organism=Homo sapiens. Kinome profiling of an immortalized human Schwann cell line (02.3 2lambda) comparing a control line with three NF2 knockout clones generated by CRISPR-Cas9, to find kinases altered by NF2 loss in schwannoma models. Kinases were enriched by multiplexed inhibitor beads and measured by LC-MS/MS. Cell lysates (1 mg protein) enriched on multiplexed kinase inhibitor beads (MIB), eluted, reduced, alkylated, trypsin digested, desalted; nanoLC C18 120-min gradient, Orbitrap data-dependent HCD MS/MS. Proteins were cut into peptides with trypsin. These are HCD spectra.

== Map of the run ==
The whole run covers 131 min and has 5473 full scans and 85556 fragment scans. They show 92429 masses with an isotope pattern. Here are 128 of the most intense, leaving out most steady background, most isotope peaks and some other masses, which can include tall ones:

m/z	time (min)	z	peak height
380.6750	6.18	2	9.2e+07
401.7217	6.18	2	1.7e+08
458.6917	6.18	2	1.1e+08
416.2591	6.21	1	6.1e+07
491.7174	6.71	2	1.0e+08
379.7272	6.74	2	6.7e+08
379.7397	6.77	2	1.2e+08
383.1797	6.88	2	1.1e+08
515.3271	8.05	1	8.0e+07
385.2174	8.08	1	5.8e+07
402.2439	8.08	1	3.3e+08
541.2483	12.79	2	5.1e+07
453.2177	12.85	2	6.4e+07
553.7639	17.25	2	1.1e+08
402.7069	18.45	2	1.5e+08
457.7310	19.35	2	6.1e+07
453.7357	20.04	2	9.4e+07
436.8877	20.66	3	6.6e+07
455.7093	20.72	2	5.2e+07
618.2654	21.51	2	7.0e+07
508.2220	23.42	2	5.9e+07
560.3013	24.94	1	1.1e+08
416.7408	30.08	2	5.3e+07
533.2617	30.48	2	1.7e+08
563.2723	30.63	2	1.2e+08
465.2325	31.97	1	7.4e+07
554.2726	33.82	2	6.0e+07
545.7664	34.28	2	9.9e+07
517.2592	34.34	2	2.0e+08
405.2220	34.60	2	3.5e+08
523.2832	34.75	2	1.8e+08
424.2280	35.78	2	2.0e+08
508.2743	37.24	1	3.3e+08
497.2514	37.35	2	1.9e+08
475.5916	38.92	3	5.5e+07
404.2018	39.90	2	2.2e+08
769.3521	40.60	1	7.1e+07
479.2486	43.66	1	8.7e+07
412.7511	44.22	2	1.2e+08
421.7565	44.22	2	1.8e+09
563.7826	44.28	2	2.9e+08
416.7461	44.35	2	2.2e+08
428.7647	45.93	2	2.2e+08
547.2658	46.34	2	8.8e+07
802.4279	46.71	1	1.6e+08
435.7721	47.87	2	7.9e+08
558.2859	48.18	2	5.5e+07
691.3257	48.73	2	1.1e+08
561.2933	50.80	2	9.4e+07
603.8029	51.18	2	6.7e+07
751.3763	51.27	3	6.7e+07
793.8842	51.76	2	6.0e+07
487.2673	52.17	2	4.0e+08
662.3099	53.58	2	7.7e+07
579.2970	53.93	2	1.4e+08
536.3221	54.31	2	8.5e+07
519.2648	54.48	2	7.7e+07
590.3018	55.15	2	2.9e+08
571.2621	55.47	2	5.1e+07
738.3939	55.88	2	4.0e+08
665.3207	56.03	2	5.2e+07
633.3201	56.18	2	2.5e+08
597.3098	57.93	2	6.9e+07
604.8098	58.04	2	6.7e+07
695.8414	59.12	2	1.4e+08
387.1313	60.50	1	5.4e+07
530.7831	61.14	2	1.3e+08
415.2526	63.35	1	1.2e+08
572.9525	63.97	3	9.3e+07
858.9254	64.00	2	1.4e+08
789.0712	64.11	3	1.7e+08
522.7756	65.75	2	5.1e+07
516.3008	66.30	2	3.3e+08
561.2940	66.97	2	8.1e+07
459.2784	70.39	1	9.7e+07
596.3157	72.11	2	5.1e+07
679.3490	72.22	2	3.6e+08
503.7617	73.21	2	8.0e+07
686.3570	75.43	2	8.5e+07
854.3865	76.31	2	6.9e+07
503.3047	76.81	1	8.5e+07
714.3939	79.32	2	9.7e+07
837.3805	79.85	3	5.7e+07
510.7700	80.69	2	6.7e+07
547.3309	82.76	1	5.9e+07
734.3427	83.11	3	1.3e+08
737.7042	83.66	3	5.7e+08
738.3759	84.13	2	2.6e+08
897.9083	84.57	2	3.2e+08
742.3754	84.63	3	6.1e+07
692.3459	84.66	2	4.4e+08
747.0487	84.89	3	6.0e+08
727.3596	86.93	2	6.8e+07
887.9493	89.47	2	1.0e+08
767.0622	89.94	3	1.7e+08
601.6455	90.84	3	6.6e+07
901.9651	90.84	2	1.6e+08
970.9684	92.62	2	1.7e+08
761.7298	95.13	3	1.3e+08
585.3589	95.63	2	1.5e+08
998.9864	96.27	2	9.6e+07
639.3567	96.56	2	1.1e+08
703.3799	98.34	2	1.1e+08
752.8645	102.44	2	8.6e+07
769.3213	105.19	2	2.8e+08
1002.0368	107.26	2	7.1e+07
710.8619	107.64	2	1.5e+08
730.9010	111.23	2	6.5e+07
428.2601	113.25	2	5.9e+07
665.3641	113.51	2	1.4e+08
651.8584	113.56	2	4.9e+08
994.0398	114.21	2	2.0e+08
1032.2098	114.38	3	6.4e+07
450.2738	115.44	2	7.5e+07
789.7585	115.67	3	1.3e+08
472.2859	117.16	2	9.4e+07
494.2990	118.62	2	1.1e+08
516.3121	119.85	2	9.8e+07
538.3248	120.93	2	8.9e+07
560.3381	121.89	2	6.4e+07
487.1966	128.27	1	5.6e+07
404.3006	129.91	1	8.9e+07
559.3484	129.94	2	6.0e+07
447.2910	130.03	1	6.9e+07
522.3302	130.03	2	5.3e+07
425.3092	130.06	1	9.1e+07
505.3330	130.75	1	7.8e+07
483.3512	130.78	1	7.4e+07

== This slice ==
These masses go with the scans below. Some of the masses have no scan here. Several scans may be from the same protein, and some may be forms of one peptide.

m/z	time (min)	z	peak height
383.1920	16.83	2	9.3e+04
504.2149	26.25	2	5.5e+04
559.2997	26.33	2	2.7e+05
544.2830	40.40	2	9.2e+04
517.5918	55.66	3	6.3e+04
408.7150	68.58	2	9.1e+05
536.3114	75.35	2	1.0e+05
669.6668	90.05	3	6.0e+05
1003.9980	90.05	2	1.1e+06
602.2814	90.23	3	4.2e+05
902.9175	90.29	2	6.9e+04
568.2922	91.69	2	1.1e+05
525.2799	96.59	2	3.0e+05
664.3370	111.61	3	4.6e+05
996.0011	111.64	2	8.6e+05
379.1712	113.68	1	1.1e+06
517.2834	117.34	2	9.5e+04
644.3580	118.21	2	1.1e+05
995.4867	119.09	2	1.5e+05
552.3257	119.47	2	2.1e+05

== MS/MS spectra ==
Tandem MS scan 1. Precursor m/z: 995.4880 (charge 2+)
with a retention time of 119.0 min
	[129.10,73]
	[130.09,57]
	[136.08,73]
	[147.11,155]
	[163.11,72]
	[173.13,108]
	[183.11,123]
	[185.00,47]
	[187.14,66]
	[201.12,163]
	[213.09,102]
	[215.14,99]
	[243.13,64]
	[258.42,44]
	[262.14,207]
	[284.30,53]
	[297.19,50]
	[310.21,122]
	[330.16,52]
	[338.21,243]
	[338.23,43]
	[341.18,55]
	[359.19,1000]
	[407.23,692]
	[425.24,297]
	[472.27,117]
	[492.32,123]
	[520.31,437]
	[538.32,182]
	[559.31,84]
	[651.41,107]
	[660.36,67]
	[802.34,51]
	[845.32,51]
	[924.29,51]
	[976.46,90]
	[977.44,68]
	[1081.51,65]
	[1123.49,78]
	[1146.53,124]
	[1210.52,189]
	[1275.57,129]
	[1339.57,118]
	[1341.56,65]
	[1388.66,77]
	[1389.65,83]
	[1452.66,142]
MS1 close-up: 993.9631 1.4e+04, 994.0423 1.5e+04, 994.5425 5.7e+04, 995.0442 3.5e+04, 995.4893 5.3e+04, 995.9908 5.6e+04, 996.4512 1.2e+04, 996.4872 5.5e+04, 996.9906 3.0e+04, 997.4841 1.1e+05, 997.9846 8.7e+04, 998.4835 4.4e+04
Proposed peptides:
1) [Gln->pyro-Glu]-QIISILESM[Oxidation]SNDTSLPDK | 99%
Explained peaks: 359.19 y3; 407.23 b4-H2O; 520.31 b5-H2O; 425.24 b4; 338.21 b3; 262.14 y2; 1210.52 y11; 538.32 b5; 201.12 IS internal; 147.11 y1; 1452.66 y13; 1275.57 y12-CH4SO; 1146.53 y11-CH4SO; 183.11 IS-H2O internal; 310.21 a3; 1339.57 y12; 472.27 y4; 173.13 IS-CO internal; 651.41 b6; 213.09 PD internal; 215.14 LE-CO internal; 976.46 y9; 559.31 y5; 1123.49 y10; 129.10 y1-H2O; 660.36 y6; 243.13 LE internal; 130.09 y1-NH3; 341.18 y3-H2O; 330.16 LES internal

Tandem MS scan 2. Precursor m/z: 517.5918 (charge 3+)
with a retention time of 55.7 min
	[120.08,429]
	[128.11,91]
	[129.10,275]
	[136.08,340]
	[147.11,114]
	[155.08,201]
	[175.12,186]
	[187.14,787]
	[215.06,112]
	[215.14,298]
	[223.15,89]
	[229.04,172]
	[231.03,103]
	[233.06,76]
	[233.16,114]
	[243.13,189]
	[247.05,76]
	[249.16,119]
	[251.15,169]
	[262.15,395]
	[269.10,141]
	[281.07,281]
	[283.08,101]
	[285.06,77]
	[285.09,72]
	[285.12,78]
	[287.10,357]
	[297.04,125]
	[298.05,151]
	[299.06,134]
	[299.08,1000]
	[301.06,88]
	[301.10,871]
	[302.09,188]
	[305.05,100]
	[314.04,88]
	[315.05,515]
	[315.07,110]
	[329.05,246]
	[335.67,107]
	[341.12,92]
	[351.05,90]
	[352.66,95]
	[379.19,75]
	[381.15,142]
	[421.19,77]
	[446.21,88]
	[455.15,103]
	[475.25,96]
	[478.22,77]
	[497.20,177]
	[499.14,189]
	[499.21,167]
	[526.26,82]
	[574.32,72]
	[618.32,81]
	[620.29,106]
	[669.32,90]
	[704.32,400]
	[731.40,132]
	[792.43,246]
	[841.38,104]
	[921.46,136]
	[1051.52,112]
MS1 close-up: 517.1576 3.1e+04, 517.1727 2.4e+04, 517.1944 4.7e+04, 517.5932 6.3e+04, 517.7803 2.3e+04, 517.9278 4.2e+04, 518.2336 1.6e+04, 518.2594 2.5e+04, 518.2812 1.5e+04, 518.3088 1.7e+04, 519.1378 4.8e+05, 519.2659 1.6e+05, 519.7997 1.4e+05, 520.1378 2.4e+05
Proposed peptides:
1) TIPGMPLHPETDSR | 99%
Explained peaks: 187.14 a2; 704.32 y6; 262.15 y2; 215.14 b2; 175.12 y1; 1051.52 y9; 620.29 y11++; 841.38 y7; 352.66 y6++; 446.21 y12+++; 526.26 y9++; 421.19 y7++; 478.22 y4

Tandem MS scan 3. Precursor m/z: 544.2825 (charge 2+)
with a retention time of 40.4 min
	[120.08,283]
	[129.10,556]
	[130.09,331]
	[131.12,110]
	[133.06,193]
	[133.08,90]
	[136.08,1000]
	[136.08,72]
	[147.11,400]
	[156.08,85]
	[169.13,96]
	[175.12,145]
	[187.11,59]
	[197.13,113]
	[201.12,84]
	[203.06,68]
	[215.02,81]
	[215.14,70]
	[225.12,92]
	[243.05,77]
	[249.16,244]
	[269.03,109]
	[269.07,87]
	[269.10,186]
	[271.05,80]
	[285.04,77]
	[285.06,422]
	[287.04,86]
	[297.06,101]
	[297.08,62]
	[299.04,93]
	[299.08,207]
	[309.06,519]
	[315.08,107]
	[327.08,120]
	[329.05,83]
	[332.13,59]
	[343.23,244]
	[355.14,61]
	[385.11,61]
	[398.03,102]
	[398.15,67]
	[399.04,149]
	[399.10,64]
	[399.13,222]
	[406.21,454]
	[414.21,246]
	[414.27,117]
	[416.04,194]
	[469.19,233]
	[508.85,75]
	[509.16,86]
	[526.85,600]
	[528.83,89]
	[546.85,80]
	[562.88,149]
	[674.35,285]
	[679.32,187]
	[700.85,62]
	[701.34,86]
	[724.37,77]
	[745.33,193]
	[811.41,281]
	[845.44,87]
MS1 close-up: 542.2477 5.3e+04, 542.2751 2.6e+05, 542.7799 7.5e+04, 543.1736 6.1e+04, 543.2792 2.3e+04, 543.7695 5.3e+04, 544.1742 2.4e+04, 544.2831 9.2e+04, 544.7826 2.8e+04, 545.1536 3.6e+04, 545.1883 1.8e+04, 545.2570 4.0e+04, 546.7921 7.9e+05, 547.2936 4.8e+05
Proposed peptides:
1) YLHMEAPVK | 98%
Explained peaks: 136.08 imm Y; 129.10 y1-H2O; 406.21 y7++; 147.11 y1; 130.09 y1-NH3; 674.35 y6; 811.41 y7; 414.21 b3; 343.23 y3; 249.16 a2; 469.19 HMEA internal; 745.33 b6; 414.27 y4; 398.15 HME internal; 332.13 MEA internal

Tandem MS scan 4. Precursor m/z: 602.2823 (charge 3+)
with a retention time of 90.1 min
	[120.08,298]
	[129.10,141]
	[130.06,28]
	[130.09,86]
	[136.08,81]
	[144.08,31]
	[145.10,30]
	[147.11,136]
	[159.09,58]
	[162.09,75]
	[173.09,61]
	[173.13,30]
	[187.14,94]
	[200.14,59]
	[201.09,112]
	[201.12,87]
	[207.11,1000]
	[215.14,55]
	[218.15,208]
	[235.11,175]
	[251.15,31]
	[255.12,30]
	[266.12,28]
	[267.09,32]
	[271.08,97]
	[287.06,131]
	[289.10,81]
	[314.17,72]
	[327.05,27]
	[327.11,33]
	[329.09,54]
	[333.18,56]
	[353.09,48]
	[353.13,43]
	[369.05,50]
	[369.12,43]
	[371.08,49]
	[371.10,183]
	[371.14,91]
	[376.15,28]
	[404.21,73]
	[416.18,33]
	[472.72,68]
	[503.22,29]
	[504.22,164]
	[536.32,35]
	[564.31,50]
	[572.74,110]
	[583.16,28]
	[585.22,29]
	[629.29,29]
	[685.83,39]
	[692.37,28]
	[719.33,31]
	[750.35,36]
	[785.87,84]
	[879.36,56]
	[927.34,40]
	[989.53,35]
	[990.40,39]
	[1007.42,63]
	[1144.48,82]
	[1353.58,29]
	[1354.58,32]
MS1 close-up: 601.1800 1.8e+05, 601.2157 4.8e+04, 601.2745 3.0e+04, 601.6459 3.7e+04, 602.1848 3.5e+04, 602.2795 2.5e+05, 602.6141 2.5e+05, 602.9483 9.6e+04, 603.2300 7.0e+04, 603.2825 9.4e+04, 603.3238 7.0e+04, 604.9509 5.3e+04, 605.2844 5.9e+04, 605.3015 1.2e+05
Proposed peptides:
1) SFAELLHQC[Carbamidomethyl]WEADAK | 99%
Explained peaks: 207.11 a2; 120.08 imm F; 218.15 y2; 235.11 b2; 504.22 y8++; 129.10 y1-H2O; 147.11 y1; 201.09 AE internal; 572.74 y9++; 201.12 y2-NH3; 130.09 y1-NH3; 785.87 y13++; 1144.48 y9; 289.10 QC[Carbamidomethyl] internal; 404.21 y4; 314.17 AEL internal; 1007.42 y8; 173.09 AE-CO internal; 200.14 y2-H2O; 159.09 imm W; 879.36 y7; 333.18 y3; 990.40 y8-NH3; 685.83 y11++; 750.35 y12++; 251.15 LH internal; 719.33 y6; 629.29 y10++; 266.12 HQ internal

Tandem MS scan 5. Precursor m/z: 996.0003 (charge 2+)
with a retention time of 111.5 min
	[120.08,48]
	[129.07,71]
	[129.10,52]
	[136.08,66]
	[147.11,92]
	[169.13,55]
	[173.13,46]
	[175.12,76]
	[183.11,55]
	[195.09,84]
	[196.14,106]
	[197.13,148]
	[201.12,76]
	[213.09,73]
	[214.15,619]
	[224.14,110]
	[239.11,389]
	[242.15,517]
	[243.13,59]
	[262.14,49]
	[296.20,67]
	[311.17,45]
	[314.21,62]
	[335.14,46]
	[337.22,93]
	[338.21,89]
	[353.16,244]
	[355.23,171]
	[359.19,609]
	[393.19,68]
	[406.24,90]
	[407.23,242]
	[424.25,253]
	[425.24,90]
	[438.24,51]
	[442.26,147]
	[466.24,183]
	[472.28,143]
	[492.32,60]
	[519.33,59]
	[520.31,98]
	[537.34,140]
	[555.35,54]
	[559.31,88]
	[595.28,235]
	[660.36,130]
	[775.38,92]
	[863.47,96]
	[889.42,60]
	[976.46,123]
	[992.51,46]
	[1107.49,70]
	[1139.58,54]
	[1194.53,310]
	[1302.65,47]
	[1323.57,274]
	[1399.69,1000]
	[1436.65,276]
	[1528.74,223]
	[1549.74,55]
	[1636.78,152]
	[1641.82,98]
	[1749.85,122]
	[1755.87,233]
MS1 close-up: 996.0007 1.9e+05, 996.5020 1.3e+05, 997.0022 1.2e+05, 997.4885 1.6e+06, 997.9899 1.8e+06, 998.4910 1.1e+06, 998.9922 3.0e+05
Compared with scan 1, this peptide measures about 1.02 Da heavier. Recurring here: that scan's y1, y2, y3, y4, y5, y6 and y9.
Proposed peptides:
1) QIISILESMSNDTSLPDK | 99%
Explained peaks: 214.15 a2; 359.19 y3; 242.15 b2; 1194.53 y11; 1436.65 y13; 1323.57 y12; 424.25 b4-H2O; 355.23 b3; 1636.78 y15; 442.26 b4; 472.28 y4; 537.34 b5-H2O; 660.36 y6; 976.46 y9; 1749.85 y16; 224.14 b2-H2O; 337.22 b3-H2O; 147.11 y1; 775.38 y7; 425.24 b4-NH3; 338.21 b3-NH3; 559.31 y5; 201.12 IS internal; 213.09 PD internal; 1107.49 y10; 296.20 IIS-H2O internal; 314.21 IIS internal; 889.42 y8; 243.13 LE internal; 1549.74 y14; 183.11 IS-H2O internal; 555.35 b5; 129.10 y1-H2O; 262.14 y2; 173.13 IS-CO internal

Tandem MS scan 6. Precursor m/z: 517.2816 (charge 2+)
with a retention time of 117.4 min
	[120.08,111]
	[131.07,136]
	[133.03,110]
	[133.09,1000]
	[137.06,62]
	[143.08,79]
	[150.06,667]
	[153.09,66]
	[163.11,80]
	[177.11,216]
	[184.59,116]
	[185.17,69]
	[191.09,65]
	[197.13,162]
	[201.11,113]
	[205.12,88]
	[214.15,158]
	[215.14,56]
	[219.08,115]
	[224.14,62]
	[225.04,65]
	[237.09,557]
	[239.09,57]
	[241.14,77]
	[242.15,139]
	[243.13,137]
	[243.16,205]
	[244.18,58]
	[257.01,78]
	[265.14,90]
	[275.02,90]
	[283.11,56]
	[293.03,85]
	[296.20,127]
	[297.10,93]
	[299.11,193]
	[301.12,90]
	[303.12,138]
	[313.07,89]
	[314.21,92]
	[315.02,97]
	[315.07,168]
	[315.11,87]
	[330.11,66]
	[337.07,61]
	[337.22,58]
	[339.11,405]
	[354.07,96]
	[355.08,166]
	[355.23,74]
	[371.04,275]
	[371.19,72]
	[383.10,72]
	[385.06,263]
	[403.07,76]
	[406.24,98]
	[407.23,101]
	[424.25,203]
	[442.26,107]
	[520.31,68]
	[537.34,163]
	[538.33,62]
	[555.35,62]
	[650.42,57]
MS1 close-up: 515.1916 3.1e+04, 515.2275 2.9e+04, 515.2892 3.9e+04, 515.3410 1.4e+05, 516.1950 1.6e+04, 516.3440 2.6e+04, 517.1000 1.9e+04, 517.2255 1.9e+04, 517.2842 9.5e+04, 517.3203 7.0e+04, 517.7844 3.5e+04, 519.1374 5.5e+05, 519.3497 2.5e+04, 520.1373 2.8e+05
Compared with scan 5, the neutral mass is about 957.44 Da lighter. The peaks in common include that scan's b2, b3, b4 and b5. Moved by the same mass: scan 5's y10 to 150.06 (y1 here), y11 to 237.09 (y2 here).
Proposed peptides:
1) QIISILESM | 99%
Explained peaks: 150.06 y1; 237.09 y2; 424.25 b4-H2O; 537.34 b5-H2O; 214.15 a2; 242.15 b2; 296.20 IIS-H2O internal; 219.08 y2-H2O; 442.26 b4; 314.21 IIS internal; 355.23 b3; 224.14 b2-H2O; 555.35 b5; 337.22 b3-H2O; 650.42 b6-H2O

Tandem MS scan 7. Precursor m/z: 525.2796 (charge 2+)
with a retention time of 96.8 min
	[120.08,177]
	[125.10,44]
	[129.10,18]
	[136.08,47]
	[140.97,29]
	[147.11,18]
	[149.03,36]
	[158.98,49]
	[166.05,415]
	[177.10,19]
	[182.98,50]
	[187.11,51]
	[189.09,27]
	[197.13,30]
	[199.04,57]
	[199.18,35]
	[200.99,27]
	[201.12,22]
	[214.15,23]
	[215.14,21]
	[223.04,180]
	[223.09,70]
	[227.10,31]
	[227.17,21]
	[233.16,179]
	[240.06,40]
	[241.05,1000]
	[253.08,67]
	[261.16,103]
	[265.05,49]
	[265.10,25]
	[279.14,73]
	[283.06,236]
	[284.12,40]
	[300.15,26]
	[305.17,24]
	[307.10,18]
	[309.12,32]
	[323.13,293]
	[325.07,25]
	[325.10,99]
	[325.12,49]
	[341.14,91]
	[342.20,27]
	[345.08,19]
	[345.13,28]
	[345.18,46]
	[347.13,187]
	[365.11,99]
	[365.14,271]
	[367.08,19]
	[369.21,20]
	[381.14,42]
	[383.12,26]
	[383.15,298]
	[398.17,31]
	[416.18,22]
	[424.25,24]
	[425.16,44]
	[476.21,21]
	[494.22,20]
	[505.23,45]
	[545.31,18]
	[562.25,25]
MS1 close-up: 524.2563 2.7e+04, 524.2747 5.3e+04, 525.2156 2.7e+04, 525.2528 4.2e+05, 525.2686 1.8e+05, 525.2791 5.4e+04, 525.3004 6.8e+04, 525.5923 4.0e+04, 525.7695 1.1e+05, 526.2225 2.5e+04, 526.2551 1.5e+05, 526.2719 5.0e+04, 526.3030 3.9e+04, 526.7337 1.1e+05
Proposed peptides: no reliable match

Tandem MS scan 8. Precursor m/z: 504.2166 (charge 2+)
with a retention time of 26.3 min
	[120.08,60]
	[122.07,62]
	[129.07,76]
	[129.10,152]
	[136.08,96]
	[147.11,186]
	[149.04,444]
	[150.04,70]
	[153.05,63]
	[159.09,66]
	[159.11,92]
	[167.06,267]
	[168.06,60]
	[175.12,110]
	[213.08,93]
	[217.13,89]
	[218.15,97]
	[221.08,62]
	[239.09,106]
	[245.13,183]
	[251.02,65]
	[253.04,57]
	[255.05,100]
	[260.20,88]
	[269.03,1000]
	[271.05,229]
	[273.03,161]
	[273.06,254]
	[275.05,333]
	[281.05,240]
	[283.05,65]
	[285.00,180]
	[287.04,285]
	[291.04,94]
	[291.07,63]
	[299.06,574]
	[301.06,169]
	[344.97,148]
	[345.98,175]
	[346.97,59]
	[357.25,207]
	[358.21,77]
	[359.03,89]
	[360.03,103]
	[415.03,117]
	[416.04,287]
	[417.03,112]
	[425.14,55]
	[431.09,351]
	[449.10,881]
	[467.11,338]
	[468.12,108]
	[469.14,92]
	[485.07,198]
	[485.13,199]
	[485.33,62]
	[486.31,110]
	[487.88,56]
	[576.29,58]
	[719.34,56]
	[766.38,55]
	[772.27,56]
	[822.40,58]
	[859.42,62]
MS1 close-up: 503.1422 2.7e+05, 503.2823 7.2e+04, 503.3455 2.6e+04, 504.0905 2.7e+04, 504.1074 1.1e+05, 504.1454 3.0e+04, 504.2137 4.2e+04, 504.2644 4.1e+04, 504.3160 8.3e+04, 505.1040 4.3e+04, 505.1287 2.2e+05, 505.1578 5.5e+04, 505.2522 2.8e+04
Proposed peptides:
1) QC[Carbamidomethyl]WEADAK | 50%
2) something unlisted | 50%
Explained peaks: 147.11 y1; 129.10 y1-H2O; 218.15 y2; 159.09 imm W; 772.27 b6-H2O; 719.34 y6

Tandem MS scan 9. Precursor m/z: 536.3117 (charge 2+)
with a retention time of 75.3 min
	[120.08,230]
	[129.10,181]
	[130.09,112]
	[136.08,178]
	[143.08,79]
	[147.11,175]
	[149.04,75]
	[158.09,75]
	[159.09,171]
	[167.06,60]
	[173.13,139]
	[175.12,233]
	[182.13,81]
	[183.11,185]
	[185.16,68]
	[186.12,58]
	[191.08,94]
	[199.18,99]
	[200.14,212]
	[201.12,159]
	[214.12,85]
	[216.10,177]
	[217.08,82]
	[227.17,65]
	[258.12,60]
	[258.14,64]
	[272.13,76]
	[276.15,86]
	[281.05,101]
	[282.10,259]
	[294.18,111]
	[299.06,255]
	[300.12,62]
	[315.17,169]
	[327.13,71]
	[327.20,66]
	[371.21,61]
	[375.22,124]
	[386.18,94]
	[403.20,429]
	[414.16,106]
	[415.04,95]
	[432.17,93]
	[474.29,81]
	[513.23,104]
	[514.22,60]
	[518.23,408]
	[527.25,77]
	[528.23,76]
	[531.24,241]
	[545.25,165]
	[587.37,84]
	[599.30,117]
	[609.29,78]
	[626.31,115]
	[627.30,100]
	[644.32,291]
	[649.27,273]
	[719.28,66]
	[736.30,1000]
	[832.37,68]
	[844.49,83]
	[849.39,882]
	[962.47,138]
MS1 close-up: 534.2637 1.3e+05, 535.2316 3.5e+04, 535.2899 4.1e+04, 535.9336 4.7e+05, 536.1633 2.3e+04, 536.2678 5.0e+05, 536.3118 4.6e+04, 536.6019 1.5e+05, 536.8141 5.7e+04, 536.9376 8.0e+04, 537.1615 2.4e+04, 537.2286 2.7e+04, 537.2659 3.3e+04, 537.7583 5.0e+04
Proposed peptides:
1) QVAWLVVEK | 90%
Explained peaks: 200.14 a2; 129.10 y1-H2O; 147.11 y1; 159.09 imm W; 375.22 y3; 130.09 y1-NH3; 276.15 y2; 587.37 y5; 844.49 y7; 474.29 y4; 258.14 y2-H2O

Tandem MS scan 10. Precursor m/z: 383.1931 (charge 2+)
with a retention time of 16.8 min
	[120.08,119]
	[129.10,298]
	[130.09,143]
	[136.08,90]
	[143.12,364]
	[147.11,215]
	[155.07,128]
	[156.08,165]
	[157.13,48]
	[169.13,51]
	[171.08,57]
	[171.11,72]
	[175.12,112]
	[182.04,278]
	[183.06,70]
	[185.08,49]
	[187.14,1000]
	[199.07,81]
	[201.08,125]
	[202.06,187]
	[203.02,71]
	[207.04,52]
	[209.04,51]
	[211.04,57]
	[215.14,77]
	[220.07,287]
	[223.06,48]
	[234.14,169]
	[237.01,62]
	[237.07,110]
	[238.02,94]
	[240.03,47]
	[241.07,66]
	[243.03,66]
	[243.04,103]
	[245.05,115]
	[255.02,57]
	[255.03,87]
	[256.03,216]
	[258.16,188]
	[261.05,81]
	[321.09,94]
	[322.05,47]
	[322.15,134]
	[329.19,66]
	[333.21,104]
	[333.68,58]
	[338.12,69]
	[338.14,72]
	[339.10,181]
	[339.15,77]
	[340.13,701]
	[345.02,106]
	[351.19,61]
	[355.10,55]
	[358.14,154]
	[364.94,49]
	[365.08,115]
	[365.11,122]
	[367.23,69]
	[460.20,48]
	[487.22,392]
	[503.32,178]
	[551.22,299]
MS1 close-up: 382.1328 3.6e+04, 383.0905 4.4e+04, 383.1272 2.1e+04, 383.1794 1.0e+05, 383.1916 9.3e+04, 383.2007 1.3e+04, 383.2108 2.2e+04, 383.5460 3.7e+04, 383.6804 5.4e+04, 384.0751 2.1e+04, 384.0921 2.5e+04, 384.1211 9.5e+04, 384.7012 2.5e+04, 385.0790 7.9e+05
Proposed peptides:
1) DM[Oxidation]GIVSK | 90%
Explained peaks: 129.10 y1-H2O; 147.11 y1; 503.32 y5; 234.14 y2; 130.09 y1-NH3; 333.21 y3; 199.07 b2-CH4SO; 215.14 y4-NH3++; 351.19 precursor-CH4SO++

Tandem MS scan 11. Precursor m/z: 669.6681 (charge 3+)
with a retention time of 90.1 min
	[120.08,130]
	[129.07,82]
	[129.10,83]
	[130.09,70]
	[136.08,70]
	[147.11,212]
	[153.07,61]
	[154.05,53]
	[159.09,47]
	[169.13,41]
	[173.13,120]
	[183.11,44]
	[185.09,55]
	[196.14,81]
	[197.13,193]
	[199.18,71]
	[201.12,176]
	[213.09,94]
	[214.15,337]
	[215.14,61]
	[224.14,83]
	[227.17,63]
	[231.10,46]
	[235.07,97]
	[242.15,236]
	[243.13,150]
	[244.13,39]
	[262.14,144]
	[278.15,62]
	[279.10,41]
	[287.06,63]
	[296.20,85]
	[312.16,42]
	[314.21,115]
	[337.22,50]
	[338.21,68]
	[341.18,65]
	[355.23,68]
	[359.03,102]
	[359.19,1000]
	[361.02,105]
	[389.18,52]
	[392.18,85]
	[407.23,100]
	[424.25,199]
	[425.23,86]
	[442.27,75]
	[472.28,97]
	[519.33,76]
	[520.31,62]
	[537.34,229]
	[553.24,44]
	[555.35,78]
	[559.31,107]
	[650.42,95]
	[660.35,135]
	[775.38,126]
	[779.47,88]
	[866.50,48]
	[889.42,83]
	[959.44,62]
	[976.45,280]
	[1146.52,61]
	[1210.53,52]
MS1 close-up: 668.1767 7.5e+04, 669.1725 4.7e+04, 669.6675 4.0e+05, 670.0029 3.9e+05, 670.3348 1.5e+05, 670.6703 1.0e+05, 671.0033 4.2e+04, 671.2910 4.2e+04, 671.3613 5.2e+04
Compared with scan 5, this peptide measures about 16.00 Da heavier. Recurring here: that scan's y2, y3, y4, y5, y6, y7, y8 and y9. Moved by the same mass: that scan's y11 to 1210.53.
Proposed peptides:
1) QIISILESM[Oxidation]SNDTSLPDK | 99%
Explained peaks: 359.19 y3; 214.15 a2; 976.45 y9; 242.15 b2; 537.34 b5-H2O; 147.11 y1; 424.25 b4-H2O; 201.12 IS internal; 243.13 LE internal; 262.14 y2; 660.35 y6; 775.38 y7; 173.13 IS-CO internal; 314.21 IIS internal; 559.31 y5; 472.28 y4; 235.07 SM[Oxidation] internal; 650.42 b6-H2O; 213.09 PD internal; 779.47 b7-H2O; 425.23 b4-NH3; 296.20 IIS-H2O internal; 224.14 b2-H2O; 889.42 y8; 129.10 y1-H2O; 555.35 b5; 442.27 b4; 199.18 II-CO internal; 130.09 y1-NH3; 338.21 b3-NH3; 355.23 b3; 341.18 y3-H2O; 227.17 II internal; 959.44 y9-NH3; 215.14 LE-CO internal; 1146.52 y11-CH4SO; 185.09 PD-CO internal; 1210.53 y11; 337.22 b3-H2O; 866.50 b8-H2O; 183.11 IS-H2O internal; 553.24 y10-H2O++; 244.13 y2-H2O

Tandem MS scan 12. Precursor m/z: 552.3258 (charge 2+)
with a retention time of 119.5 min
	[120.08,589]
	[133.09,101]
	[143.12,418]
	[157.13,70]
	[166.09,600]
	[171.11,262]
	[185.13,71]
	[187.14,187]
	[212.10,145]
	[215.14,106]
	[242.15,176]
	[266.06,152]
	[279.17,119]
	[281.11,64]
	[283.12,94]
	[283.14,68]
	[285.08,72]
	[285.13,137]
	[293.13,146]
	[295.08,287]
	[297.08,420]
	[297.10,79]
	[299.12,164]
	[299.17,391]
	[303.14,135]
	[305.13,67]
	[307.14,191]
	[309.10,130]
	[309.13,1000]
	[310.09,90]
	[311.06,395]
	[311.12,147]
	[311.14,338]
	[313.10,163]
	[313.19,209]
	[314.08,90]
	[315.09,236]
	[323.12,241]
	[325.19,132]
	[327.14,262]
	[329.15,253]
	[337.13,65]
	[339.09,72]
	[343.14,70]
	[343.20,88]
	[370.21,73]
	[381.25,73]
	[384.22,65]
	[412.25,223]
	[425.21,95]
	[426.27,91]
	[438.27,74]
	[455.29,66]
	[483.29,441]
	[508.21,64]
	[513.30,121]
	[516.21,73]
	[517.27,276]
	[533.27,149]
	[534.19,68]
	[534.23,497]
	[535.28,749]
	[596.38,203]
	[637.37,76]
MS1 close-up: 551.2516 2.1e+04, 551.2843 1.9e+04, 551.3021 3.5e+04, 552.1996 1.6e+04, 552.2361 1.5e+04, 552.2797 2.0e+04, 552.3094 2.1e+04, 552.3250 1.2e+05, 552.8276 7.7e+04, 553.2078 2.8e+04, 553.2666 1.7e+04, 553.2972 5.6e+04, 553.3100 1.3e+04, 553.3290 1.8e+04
Proposed peptides:
1) AVQLAIQTLF | 99%
Explained peaks: 166.09 y1; 120.08 imm F; 483.29 b5; 143.12 a2; 299.17 b3; 171.11 b2; 412.25 b4; 313.19 QLA internal; 596.38 b6; 325.19 IQT-H2O internal; 279.17 y2; 426.27 QLAI internal; 343.20 IQT internal; 455.29 a5

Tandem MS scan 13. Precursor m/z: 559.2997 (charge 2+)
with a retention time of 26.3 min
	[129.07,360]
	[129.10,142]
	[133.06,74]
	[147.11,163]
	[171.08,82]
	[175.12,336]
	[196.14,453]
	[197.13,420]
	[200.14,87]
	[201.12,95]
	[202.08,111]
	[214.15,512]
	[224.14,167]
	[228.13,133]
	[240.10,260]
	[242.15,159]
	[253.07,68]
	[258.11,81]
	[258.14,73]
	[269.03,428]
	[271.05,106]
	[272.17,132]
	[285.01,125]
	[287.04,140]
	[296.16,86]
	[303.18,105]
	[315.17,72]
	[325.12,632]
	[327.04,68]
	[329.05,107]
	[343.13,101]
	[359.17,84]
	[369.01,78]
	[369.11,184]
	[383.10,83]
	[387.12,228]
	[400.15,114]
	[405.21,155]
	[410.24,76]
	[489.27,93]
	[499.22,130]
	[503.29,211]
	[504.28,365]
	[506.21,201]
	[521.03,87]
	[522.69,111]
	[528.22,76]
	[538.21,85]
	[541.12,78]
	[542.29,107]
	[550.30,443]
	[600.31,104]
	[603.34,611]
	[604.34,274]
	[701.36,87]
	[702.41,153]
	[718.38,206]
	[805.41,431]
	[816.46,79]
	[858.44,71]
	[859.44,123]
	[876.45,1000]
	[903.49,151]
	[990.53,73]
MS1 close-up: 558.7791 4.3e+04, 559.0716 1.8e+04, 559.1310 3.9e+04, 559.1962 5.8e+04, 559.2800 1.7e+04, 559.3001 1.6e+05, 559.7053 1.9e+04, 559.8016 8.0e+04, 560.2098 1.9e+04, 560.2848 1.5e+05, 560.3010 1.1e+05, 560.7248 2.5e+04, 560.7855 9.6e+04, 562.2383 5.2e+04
Proposed peptides:
1) QIASNTSLQR | 99%
Explained peaks: 876.45 y8; 214.15 a2; 550.30 precursor-H2O++; 805.41 y7; 175.12 y1; 604.34 y5; 503.29 y4; 718.38 y6; 224.14 b2-H2O; 242.15 b2; 303.18 y2; 701.36 y6-NH3; 296.16 b3-NH3; 858.44 y8-H2O
Looks chimeric with: ESSNVVVTER (2+), giving 405.21 y3; 504.28 y4; 603.34 y5; 702.41 y6; 816.46 y7; 903.49 y8

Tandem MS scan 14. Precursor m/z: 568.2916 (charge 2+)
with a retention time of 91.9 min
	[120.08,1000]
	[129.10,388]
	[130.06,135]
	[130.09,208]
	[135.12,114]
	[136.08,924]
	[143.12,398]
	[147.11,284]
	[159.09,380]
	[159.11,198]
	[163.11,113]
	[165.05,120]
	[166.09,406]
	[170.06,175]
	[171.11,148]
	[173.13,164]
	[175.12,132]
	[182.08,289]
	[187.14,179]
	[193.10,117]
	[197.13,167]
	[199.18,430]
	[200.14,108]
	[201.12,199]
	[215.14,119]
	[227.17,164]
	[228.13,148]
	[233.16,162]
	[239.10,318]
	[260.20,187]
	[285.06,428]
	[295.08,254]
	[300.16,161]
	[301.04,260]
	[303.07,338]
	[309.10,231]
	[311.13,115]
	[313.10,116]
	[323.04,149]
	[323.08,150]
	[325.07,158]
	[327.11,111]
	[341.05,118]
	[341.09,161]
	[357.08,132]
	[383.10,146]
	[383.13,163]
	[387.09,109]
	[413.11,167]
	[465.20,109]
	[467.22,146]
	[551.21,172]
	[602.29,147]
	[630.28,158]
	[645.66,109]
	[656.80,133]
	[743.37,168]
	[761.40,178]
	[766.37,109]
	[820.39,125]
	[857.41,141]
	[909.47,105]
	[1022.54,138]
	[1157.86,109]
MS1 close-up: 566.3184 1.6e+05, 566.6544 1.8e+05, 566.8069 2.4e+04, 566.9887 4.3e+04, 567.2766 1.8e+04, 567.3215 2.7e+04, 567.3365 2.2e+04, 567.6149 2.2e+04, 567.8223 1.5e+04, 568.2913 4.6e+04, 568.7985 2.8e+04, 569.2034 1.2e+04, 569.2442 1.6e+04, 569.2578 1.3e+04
Proposed peptides:
1) LTHDYINLF | 85%
2) something unlisted | 15%
Explained peaks: 120.08 imm F; 136.08 imm Y; 166.09 y1; 187.14 a2; 743.37 b6; 197.13 b2-H2O; 630.28 b5; 602.29 a5; 467.22 b4; 857.41 b7; 215.14 b2; 766.37 y6-H2O

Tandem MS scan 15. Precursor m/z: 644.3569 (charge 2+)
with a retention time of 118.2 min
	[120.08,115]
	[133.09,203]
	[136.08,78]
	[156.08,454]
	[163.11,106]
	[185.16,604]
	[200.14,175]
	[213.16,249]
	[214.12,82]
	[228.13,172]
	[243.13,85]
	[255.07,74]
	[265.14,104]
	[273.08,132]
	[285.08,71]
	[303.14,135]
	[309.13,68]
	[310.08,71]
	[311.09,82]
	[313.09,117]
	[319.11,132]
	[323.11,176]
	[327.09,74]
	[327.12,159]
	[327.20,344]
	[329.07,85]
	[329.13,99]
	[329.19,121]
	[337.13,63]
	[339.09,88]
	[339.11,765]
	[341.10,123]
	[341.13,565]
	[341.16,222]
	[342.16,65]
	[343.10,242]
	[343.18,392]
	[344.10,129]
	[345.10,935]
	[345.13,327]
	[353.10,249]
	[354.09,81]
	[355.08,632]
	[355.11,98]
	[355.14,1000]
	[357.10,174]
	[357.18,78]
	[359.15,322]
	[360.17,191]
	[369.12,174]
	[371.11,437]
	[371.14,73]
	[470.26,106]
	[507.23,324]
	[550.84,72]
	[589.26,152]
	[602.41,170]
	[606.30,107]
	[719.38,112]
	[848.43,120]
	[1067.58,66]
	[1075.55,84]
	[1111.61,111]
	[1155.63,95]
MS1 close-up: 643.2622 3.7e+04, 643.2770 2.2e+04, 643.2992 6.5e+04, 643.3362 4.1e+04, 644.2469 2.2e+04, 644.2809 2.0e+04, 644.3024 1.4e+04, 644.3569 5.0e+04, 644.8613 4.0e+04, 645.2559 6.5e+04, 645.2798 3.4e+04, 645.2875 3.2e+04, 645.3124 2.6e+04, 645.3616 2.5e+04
Proposed peptides:
1) IVNLELVFGFH | 99%
Explained peaks: 185.16 a2; 156.08 y1; 327.20 b3; 507.23 y4; 213.16 b2; 360.17 y3; 303.14 y2; 848.43 y7; 120.08 imm F; 719.38 y6; 606.30 y5; 470.26 NLEL internal; 1075.55 y9; 357.18 NLE internal; 342.16 y3-H2O

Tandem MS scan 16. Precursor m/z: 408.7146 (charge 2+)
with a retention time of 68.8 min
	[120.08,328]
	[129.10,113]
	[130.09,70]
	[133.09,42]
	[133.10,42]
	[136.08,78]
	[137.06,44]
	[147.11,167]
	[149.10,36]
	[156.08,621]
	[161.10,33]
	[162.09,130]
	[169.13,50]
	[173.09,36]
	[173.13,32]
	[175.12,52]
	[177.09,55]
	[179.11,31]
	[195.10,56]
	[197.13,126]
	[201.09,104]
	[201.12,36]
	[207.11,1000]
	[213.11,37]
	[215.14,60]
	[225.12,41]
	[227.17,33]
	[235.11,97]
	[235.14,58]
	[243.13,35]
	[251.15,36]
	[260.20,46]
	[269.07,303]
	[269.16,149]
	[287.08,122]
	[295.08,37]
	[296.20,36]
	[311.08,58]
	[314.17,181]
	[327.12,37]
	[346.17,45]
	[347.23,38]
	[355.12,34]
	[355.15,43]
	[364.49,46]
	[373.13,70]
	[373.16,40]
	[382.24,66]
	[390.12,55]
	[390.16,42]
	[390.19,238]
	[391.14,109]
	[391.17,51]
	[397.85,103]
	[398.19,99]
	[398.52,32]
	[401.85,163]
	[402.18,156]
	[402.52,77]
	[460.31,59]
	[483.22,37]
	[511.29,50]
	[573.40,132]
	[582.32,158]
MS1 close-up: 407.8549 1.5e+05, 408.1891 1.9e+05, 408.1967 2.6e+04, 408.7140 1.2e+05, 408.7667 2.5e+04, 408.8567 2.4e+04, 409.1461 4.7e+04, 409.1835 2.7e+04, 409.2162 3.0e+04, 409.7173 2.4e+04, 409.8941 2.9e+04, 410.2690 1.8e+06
Proposed peptides:
1) SFAELLH | 98%
Explained peaks: 207.11 a2; 156.08 y1; 120.08 imm F; 314.17 AEL internal; 582.32 y5; 269.16 y2; 235.11 b2; 382.24 y3; 511.29 y4; 251.15 y2-H2O

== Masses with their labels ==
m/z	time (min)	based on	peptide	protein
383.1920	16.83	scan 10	DM[Oxidation]GIVSK	MAP3K20
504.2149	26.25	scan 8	QC[Carbamidomethyl]WEADAK (only a guess)	MAP3K20, if the peptide is right
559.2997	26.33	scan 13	QIASNTSLQR	MAP3K20
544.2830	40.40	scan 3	YLHMEAPVK	MAP3K20
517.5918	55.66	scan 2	TIPGMPLHPETDSR	MAP3K20
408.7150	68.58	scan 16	SFAELLH	MAP3K20
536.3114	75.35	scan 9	QVAWLVVEK	MAP3K20
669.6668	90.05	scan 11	QIISILESM[Oxidation]SNDTSLPDK	MAP3K20
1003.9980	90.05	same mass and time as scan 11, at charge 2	QIISILESM[Oxidation]SNDTSLPDK	MAP3K20
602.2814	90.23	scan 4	SFAELLHQC[Carbamidomethyl]WEADAK	MAP3K20
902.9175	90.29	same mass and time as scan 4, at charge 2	SFAELLHQC[Carbamidomethyl]WEADAK	MAP3K20
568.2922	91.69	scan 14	LTHDYINLF	MAP3K20
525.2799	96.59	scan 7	not assigned	-
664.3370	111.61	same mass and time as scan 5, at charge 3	QIISILESMSNDTSLPDK	MAP3K20
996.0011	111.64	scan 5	QIISILESMSNDTSLPDK	MAP3K20
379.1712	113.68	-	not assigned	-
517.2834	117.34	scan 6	QIISILESM	MAP3K20
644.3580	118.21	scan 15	IVNLELVFGFH	MAP3K20
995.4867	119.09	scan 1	[Gln->pyro-Glu]-QIISILESM[Oxidation]SNDTSLPDK	MAP3K20
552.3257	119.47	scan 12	AVQLAIQTLF	MAP3K20

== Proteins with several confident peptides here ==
- Scans 1, 2, 3, 4, 5, 6, 9, 10, 11, 12, 13, 14, 15 and 16: 12 peptides of Mitogen-activated protein kinase kinase kinase 20 (MAP3K20, Q9NYL2). These scans cover residues 120-128, 213-221, 234-248, 255-272, 388-394, 407-415, 435-445, 545-554, 581-590 and 742-755 of its 800 residues. Scan 8 may belong here too.